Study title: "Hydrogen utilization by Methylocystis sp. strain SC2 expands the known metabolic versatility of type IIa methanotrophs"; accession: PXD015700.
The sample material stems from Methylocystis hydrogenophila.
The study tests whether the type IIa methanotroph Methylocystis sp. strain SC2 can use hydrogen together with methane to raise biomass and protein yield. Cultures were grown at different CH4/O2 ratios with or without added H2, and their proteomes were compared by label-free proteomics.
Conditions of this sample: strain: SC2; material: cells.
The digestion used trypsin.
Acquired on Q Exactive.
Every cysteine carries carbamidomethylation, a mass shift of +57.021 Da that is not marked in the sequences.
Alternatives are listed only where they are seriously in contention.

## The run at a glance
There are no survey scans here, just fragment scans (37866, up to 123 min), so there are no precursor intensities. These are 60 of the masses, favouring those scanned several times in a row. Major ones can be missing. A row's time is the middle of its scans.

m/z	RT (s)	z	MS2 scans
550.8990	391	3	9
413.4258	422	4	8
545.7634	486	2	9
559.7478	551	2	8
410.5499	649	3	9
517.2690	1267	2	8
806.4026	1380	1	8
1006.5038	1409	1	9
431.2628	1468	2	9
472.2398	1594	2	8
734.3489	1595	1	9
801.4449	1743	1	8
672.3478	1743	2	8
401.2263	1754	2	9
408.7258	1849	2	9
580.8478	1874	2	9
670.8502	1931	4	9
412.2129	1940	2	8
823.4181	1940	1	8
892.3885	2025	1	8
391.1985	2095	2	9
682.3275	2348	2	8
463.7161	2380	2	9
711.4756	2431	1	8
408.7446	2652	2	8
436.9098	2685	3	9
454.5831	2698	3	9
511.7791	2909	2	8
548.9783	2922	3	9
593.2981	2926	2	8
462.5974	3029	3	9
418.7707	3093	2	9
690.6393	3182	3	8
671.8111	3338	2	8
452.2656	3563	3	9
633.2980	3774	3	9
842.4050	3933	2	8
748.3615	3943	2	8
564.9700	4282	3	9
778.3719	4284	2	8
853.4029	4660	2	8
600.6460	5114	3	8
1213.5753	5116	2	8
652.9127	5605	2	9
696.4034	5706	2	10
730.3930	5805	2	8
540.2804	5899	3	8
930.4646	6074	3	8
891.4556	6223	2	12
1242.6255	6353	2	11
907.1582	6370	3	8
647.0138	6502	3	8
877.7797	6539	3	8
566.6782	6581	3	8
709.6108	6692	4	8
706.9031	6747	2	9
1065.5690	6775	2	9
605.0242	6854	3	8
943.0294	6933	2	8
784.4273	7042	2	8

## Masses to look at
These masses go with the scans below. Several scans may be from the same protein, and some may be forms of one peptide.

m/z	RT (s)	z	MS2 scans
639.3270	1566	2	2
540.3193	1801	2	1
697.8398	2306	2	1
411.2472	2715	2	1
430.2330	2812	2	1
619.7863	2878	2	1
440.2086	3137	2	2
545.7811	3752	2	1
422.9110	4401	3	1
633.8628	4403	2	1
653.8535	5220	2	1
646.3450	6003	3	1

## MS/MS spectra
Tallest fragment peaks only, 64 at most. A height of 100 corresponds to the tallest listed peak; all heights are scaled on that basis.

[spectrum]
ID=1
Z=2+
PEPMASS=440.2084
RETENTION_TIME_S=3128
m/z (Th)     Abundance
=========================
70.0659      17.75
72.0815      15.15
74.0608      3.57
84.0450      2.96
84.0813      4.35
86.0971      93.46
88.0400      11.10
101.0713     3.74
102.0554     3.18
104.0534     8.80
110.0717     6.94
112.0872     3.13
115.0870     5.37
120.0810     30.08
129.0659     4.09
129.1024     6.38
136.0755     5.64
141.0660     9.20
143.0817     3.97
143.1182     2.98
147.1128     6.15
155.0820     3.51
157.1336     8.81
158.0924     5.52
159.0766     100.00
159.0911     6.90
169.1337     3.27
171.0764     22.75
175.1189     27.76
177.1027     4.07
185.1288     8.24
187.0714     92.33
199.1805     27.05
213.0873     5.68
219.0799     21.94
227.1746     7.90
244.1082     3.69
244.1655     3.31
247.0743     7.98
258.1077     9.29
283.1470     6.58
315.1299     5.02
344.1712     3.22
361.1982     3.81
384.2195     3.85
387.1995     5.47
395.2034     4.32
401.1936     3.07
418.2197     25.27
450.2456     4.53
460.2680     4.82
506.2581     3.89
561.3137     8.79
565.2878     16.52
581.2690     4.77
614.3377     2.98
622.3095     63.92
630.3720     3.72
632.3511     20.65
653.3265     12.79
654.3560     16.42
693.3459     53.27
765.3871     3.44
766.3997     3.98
Fragment assignments: 159.0766 -> a2, 187.0714 -> b2, 622.3095 -> y5, 693.3459 -> y6, 120.0810 -> imm(F), 175.1189 -> y1, 418.2197 -> y3, 565.2878 -> y4, 88.0400 -> a1, 258.1077 -> b3, 159.0911 -> imm(W), 283.1470 -> y4(2+), 158.0924 -> y1-NH3, 115.0870 -> internal-AA-CO, 315.1299 -> b4, 129.0659 -> internal-AG, 143.0817 -> internal-AA, 361.1982 -> y2, 101.0713 -> internal-AG-CO, 244.1082 -> internal-GW, 344.1712 -> y2-NH3, 112.0872 -> imm(R-NH3), 401.1936 -> y3-NH3
Peptide call: DAAGFGWR
Assignment confidence: 99%
Alternatives: nothing close

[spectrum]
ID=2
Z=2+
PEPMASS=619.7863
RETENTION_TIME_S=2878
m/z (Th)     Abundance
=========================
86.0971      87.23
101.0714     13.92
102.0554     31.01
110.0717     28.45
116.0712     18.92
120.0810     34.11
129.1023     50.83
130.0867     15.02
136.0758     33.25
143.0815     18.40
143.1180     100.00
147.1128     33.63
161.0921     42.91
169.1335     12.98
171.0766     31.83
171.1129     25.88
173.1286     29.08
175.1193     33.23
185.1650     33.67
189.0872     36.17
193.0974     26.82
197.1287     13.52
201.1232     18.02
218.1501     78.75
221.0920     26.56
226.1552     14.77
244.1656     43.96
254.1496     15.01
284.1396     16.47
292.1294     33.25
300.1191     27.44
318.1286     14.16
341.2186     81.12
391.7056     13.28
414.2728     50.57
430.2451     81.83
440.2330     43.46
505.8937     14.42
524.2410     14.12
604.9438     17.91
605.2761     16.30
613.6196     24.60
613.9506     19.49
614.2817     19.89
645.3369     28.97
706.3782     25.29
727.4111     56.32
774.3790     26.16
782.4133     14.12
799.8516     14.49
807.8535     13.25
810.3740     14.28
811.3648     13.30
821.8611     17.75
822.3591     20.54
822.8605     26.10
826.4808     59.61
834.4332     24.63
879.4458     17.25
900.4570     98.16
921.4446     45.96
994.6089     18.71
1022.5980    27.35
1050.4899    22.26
Fragment assignments: 430.2451 -> y3, 129.1023 -> y1-H2O, 921.4446 -> y7, 161.0921 -> a2, 189.0872 -> b2, 120.0810 -> imm(F), 147.1128 -> y1, 171.0766 -> b2-H2O, 102.0554 -> imm(E), 645.3369 -> y5, 300.1191 -> b3-H2O, 774.3790 -> y6, 1050.4899 -> y8, 130.0867 -> y1-NH3, 318.1286 -> b3, 101.0714 -> imm(Q)
Peptide call: TSEFESQPWK
Assignment confidence: 95%
Alternatives: nothing close

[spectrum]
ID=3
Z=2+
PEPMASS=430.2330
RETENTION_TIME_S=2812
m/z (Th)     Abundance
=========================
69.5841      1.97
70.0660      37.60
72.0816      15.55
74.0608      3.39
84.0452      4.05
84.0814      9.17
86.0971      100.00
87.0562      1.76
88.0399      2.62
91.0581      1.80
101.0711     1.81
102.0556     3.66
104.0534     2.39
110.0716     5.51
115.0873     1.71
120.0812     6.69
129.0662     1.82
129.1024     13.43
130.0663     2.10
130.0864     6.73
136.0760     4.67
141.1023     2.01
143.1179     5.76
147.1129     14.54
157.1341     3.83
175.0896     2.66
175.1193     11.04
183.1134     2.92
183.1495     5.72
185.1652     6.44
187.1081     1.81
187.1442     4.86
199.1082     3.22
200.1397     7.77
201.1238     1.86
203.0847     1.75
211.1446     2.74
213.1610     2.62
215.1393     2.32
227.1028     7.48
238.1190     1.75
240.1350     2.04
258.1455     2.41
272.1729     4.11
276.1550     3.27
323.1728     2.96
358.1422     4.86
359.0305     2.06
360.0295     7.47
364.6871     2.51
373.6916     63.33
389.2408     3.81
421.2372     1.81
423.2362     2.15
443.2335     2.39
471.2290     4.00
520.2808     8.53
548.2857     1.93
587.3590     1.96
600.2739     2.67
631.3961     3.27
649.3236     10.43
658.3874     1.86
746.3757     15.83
Fragment assignments: 86.0971 -> imm(L/I), 373.6916 -> y6(2+), 70.0660 -> imm(P), 746.3757 -> y6, 147.1129 -> y1, 129.1024 -> y1-H2O, 649.3236 -> y5, 84.0814 -> imm(K-NH3), 520.2808 -> y4, 227.1028 -> internal-PE, 130.0864 -> y1-NH3, 183.1495 -> a2, 358.1422 -> internal-PEM, 84.0452 -> imm(E-H2O), 471.2290 -> b4, 389.2408 -> y3, 102.0556 -> imm(E), 276.1550 -> y2, 199.1082 -> internal-PE-CO, 211.1446 -> b2, 600.2739 -> internal-PEMLE, 364.6871 -> y6-H2O(2+), 258.1455 -> y2-H2O, 104.0534 -> imm(M), 443.2335 -> a4
Peptide call: LPEMLEK
Assignment confidence: 99%
Alternatives: nothing close

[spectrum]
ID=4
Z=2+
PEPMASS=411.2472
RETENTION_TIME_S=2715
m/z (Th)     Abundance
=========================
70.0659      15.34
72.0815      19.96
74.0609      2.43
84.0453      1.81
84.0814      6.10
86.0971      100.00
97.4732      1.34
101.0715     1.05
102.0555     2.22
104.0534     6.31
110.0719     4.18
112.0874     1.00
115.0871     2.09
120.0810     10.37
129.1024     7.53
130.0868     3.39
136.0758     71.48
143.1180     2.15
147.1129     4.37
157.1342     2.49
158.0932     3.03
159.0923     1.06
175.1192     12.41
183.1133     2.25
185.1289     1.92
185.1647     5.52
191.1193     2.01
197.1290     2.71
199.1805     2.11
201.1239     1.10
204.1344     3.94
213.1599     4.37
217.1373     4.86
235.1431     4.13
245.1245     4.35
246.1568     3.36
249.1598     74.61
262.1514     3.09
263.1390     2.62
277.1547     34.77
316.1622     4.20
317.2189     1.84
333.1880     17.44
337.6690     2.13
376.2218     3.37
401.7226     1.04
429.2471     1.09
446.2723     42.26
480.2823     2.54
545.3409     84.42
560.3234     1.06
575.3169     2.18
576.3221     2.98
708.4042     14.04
Fragment assignments: 86.0971 -> imm(L/I), 545.3409 -> y5, 249.1598 -> a2, 136.0758 -> imm(Y), 446.2723 -> y4, 277.1547 -> b2, 72.0815 -> imm(V), 333.1880 -> y3, 708.4042 -> y6, 175.1192 -> y1, 185.1647 -> internal-VL-CO, 213.1599 -> internal-VL, 245.1245 -> y2-NH3, 316.1622 -> y3-NH3, 235.1431 -> internal-YV-CO, 376.2218 -> b3, 262.1514 -> y2, 158.0932 -> y1-NH3, 263.1390 -> internal-YV, 157.1342 -> internal-LA-CO, 185.1289 -> internal-LA, 429.2471 -> y4-NH3, 112.0874 -> imm(R-NH3)
Peptide call: LYVLASR
Assignment confidence: 99%
Alternatives: nothing close

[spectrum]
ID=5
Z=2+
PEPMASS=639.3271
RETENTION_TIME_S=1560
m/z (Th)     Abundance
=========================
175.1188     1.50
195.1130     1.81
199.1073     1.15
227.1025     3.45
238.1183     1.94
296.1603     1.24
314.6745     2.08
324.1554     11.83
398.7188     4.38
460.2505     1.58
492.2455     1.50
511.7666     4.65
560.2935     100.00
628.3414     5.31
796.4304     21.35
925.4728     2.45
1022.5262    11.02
Fragment assignments: 1022.5262 -> y9, 511.7666 -> y9(2+), 238.1183 -> b3-H2O, 175.1188 -> y1, 199.1073 -> b2
Peptide call: TPGATAFVQTER
Assignment confidence: 55%
Alternatives: nothing close

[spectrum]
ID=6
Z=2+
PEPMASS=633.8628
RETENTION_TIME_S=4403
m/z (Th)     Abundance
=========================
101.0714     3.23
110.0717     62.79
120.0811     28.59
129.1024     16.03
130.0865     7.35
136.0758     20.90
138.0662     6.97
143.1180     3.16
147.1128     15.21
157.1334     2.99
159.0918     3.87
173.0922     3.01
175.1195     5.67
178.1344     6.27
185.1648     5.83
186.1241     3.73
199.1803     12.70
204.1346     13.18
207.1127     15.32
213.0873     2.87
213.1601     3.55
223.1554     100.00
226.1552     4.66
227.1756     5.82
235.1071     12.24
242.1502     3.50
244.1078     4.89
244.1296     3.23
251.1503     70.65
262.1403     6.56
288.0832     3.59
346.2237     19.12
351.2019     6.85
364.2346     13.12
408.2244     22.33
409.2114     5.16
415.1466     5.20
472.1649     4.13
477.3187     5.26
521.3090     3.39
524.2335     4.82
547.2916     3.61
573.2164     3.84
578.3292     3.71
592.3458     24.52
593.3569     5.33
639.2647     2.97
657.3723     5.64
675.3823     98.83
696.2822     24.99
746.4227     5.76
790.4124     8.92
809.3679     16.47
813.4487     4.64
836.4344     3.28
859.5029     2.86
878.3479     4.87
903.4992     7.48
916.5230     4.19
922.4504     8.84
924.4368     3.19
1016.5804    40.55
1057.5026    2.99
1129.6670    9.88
Fragment assignments: 223.1554 -> a2, 675.3823 -> y7, 251.1503 -> b2, 110.0717 -> imm(H), 1016.5804 -> y10, 120.0811 -> imm(F), 592.3458 -> b5, 408.2244 -> y4, 346.2237 -> b3-H2O, 129.1024 -> y1-H2O, 147.1128 -> y1, 204.1346 -> y2, 364.2346 -> b3, 199.1803 -> internal-IL-CO, 1129.6670 -> y11, 790.4124 -> y8, 903.4992 -> y9, 130.0865 -> y1-NH3, 351.2019 -> y3, 227.1756 -> internal-IL, 746.4227 -> b7, 477.3187 -> b4, 916.5230 -> b9, 186.1241 -> y2-H2O, 578.3292 -> y6, 521.3090 -> y5, 213.0873 -> internal-DP, 859.5029 -> b8
Peptide call: HILLDPGIGFGK
Assignment confidence: 99%
Alternatives: nothing close

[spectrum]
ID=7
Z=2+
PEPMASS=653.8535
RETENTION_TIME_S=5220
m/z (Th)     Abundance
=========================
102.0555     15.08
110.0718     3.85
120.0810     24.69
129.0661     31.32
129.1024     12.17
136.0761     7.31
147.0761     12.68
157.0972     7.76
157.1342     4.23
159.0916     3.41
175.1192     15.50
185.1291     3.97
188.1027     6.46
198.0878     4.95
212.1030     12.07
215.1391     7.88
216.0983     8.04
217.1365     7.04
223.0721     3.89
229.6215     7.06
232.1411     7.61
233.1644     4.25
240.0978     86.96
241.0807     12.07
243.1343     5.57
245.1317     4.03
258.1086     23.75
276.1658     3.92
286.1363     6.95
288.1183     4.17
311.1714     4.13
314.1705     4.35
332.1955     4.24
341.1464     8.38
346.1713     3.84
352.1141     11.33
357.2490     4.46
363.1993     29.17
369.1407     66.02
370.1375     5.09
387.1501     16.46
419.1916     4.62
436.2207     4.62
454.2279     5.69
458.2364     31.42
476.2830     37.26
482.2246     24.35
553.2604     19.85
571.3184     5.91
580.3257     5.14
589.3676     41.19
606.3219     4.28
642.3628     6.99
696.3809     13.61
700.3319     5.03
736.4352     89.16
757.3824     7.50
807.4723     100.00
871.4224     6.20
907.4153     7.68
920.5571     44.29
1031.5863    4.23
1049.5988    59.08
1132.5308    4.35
Fragment assignments: 807.4723 -> y7, 736.4352 -> y6, 240.0978 -> b2-H2O, 369.1407 -> b3-H2O, 1049.5988 -> y9, 920.5571 -> y8, 589.3676 -> y5, 476.2830 -> y4, 363.1993 -> y3, 120.0810 -> imm(F), 482.2246 -> b4-H2O, 258.1086 -> b2, 553.2604 -> b5-H2O, 387.1501 -> b3, 175.1192 -> y1, 102.0555 -> a1, 241.0807 -> b2-NH3, 215.1391 -> internal-EL-CO, 243.1343 -> internal-EL, 580.3257 -> y10-H2O(2+), 700.3319 -> b6-H2O, 314.1705 -> internal-ELA, 332.1955 -> internal-LAF, 157.1342 -> internal-LA-CO, 1031.5863 -> y9-H2O, 185.1291 -> internal-LA, 276.1658 -> y2, 346.1713 -> y3-NH3
Peptide call: EQELAFLLSTR
Assignment confidence: 99%
Alternatives: nothing close

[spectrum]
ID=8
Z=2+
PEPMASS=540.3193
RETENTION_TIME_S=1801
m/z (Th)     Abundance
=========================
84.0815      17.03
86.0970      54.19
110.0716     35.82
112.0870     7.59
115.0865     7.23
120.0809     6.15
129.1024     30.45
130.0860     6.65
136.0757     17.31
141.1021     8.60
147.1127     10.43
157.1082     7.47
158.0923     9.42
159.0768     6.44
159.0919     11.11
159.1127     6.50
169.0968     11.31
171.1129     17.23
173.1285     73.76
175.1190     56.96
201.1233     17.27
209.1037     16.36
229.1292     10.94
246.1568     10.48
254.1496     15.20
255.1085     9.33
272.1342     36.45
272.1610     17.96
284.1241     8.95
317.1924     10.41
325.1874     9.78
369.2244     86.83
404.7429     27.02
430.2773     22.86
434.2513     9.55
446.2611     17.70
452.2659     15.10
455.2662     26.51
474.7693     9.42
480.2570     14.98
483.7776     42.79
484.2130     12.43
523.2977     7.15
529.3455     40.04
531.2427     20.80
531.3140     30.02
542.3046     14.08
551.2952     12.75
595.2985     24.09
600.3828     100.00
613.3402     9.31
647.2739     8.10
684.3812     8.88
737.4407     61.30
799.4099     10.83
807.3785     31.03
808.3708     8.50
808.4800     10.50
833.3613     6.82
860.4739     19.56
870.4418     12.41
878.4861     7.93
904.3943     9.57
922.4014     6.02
Fragment assignments: 600.3828 -> y6, 369.2244 -> y7(2+), 737.4407 -> y7, 175.1190 -> y1, 86.0970 -> imm(L/I), 483.7776 -> y10(2+), 529.3455 -> y5, 110.0716 -> imm(H), 531.3140 -> precursor-H2O(2+), 404.7429 -> y8(2+), 455.2662 -> y9(2+), 430.2773 -> y4, 272.1610 -> b3, 446.2611 -> y9-H2O(2+), 171.1129 -> b2, 209.1037 -> internal-AH, 254.1496 -> b3-H2O, 480.2570 -> b5, 551.2952 -> b6, 229.1292 -> y2-NH3, 808.4800 -> y8, 246.1568 -> y2, 317.1924 -> y3, 325.1874 -> b4-H2O, 158.0923 -> y1-NH3, 474.7693 -> y10-H2O(2+), 112.0870 -> imm(R-NH3), 157.1082 -> y1-H2O, 523.2977 -> a6, 159.0768 -> internal-GT
Peptide call: LGTAHAVLAAR
Assignment confidence: 99%
Alternatives: nothing close

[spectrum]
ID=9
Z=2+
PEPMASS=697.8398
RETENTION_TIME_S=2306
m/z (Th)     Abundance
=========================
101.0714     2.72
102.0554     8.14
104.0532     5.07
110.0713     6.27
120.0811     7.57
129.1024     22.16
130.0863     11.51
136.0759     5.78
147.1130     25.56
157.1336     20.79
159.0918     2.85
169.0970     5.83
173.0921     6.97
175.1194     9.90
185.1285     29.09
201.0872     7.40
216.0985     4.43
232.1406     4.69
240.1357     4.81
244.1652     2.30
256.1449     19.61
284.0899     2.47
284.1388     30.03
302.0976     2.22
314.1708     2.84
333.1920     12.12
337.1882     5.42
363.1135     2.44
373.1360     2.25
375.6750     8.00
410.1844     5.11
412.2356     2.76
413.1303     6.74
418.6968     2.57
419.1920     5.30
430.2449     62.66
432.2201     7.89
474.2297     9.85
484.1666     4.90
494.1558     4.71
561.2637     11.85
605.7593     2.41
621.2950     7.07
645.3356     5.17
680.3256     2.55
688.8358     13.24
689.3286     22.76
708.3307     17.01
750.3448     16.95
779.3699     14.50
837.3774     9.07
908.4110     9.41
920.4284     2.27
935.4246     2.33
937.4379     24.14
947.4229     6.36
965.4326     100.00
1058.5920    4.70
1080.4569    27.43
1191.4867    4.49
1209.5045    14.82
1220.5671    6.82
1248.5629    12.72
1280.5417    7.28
Relative to scan 2, this peptide measures about 156.11 Da heavier. Recurring here: that scan's y1, y3 and y5. Moved by the same mass: scan 2's b3 to 474.2297 (b4 here).
Fragment assignments: 965.4326 -> b8, 430.2449 -> y3, 284.1388 -> internal-PW, 147.1130 -> y1, 937.4379 -> a8, 689.3286 -> precursor-NH3(2+), 129.1024 -> y1-H2O, 256.1449 -> internal-PW-CO, 750.3448 -> b6, 688.8358 -> precursor-H2O(2+), 1248.5629 -> b10, 333.1920 -> y2, 130.0863 -> y1-NH3, 474.2297 -> b4, 837.3774 -> b7, 102.0554 -> imm(E), 375.6750 -> b6(2+), 120.0811 -> imm(F), 621.2950 -> b5, 1220.5671 -> y10-H2O, 947.4229 -> b8-H2O, 419.1920 -> b7(2+), 645.3356 -> y5, 410.1844 -> b7-H2O(2+), 216.0985 -> internal-SQ, 159.0918 -> imm(W), 412.2356 -> y3-H2O, 101.0714 -> imm(Q)
Peptide call: RTSEFESQPWK
Assignment confidence: 99%
Alternatives: nothing close

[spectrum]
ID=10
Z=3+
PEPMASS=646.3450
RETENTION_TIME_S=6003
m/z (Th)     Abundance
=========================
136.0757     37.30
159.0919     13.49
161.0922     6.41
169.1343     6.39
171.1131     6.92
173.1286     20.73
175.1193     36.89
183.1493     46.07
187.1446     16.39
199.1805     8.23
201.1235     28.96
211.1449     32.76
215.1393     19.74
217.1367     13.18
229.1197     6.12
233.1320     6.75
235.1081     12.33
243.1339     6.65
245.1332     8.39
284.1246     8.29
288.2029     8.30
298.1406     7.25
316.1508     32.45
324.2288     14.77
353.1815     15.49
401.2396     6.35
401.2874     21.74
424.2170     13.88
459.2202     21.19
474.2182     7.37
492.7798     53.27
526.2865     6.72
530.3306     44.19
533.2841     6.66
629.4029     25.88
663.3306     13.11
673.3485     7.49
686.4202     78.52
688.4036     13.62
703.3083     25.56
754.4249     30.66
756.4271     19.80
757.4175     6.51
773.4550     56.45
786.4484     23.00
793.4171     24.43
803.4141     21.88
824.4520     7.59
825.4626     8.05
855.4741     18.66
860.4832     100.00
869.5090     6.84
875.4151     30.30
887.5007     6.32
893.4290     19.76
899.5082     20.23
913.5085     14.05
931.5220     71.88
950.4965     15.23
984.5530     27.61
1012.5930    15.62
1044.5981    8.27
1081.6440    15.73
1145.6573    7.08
Fragment assignments: 860.4832 -> y8, 686.4202 -> y6, 931.5220 -> y9, 773.4550 -> y7, 530.3306 -> y4, 136.0757 -> imm(Y), 175.1193 -> y1, 316.1508 -> b3, 875.4151 -> b8-H2O, 201.1235 -> b2, 629.4029 -> y5, 401.2874 -> y3, 173.1286 -> a2, 756.4271 -> y7-NH3, 893.4290 -> b8, 215.1393 -> internal-TL, 187.1446 -> internal-TL-CO, 913.5085 -> y9-H2O, 663.3306 -> b6, 235.1081 -> internal-YA, 288.2029 -> y2, 1044.5981 -> y10, 298.1406 -> b3-H2O, 1145.6573 -> y11, 243.1339 -> internal-EL, 229.1197 -> internal-DL
Peptide call: LSDLYAETLASSGVELIR
Assignment confidence: 99%
Alternatives: nothing close

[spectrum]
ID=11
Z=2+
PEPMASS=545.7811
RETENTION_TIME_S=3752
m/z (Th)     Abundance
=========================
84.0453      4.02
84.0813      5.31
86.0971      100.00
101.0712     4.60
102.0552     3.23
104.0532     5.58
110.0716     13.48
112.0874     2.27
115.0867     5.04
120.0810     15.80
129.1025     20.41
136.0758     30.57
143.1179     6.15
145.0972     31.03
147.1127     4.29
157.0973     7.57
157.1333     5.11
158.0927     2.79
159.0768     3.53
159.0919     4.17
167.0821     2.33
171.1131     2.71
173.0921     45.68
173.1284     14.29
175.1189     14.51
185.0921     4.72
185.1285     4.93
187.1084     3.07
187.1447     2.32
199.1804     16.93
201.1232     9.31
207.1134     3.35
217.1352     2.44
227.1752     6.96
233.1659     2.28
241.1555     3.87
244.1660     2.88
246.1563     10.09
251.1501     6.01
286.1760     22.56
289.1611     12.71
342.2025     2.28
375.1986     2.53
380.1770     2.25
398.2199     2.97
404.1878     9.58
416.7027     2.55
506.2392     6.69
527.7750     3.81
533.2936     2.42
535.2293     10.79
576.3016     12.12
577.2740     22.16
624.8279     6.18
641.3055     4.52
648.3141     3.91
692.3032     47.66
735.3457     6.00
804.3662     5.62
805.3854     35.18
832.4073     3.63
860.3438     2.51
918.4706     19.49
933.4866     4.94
Fragment assignments: 86.0971 -> imm(L/I), 692.3032 -> y6, 173.0921 -> b2, 805.3854 -> y7, 145.0972 -> a2, 286.1760 -> b3, 577.2740 -> y5, 918.4706 -> y8, 199.1804 -> internal-LL-CO, 175.1189 -> y1, 246.1563 -> y2, 227.1752 -> internal-LL, 506.2392 -> y4, 104.0532 -> imm(M), 157.1333 -> internal-AL-CO, 185.1285 -> internal-AL, 84.0453 -> imm(E-H2O), 102.0552 -> imm(E), 158.0927 -> y1-NH3, 375.1986 -> y3, 342.2025 -> internal-LLD, 112.0874 -> imm(R-NH3)
Peptide call: TALLDAMEAR
Assignment confidence: 99%
Alternatives: nothing close

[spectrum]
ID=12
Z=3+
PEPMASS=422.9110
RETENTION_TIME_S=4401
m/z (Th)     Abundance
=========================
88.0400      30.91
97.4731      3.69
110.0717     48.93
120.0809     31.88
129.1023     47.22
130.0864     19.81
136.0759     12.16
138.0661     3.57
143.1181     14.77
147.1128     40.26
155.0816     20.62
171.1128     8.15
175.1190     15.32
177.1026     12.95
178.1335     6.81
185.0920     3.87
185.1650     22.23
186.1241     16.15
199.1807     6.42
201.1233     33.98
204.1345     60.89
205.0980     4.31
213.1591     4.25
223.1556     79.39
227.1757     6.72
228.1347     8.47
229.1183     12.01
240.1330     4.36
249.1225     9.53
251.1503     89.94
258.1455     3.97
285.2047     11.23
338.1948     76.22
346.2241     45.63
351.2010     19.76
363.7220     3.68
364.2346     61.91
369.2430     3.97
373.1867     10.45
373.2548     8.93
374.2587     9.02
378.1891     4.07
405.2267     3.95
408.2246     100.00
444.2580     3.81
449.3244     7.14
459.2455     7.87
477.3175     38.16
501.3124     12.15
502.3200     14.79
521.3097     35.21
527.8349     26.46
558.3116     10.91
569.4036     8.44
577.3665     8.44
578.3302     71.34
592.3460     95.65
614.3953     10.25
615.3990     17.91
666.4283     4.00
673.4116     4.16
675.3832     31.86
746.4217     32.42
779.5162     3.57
The same neutral mass as scan 6, in a different charge state and at about the same time. Recurring here: that scan's b7, y1, y2, y3, y4, y5, y6 and y7.
Fragment assignments: 408.2246 -> y4, 592.3460 -> b5, 251.1503 -> b2, 223.1556 -> a2, 338.1948 -> y7(2+), 578.3302 -> y6, 364.2346 -> b3, 204.1345 -> y2, 110.0717 -> imm(H), 129.1023 -> y1-H2O, 346.2241 -> b3-H2O, 147.1128 -> y1, 477.3175 -> b4, 521.3097 -> y5, 201.1233 -> internal-LD-CO, 746.4217 -> b7, 120.0809 -> imm(F), 675.3832 -> y7, 88.0400 -> imm(D), 155.0816 -> internal-PG, 130.0864 -> y1-NH3, 351.2010 -> y3, 186.1241 -> y2-H2O, 143.1181 -> internal-GI-CO, 177.1026 -> internal-GF-CO, 229.1183 -> internal-LD, 228.1347 -> internal-GIG, 171.1128 -> internal-GI, 449.3244 -> a4, 227.1757 -> internal-IL, 199.1807 -> internal-IL-CO, 205.0980 -> internal-GF
Peptide call: HILLDPGIGFGK
Assignment confidence: 99%
Alternatives: nothing close

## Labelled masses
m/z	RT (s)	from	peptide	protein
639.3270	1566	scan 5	TPGATAFVQTER (uncertain)	glmU, if the peptide is right
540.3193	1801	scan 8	LGTAHAVLAAR	glmU
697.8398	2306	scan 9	RTSEFESQPWK	DUF4189 domain-containing protein (A0ABX6EP43)
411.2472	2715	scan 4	LYVLASR	gor
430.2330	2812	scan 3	LPEMLEK	ChbG/HpnK family deacetylase (A0A3G8M356)
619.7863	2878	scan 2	TSEFESQPWK	DUF4189 domain-containing protein (A0ABX6EP43)
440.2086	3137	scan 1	DAAGFGWR	gor
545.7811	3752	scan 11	TALLDAMEAR	ChbG/HpnK family deacetylase (A0A3G8M356)
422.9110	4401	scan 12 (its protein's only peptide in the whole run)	HILLDPGIGFGK	folP (rests on one peptide)
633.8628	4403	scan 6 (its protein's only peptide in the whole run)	HILLDPGIGFGK	folP (rests on one peptide)
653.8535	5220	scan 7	EQELAFLLSTR	ChbG/HpnK family deacetylase (A0A3G8M356)
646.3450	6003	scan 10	LSDLYAETLASSGVELIR	gor

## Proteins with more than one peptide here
- Scans 1, 4 and 10: 3 peptides of Glutathione reductase (gor, A0A3G8M6D7, Methylocystis rosea). These scans cover residues 52-58, 65-72 and 94-111 of its 457 residues.
- Scans 2 and 9: 2 peptides of DUF4189 domain-containing protein (F7D13_04540, A0ABX6EP43, Methylocystis rosea). These scans cover residues 119-129 of its 158 residues.
- Scans 3, 7 and 11: 3 peptides of ChbG/HpnK family deacetylase (EHO51_06200, A0A3G8M356, Methylocystis rosea). These scans cover residues 141-150 and 254-271 of its 294 residues.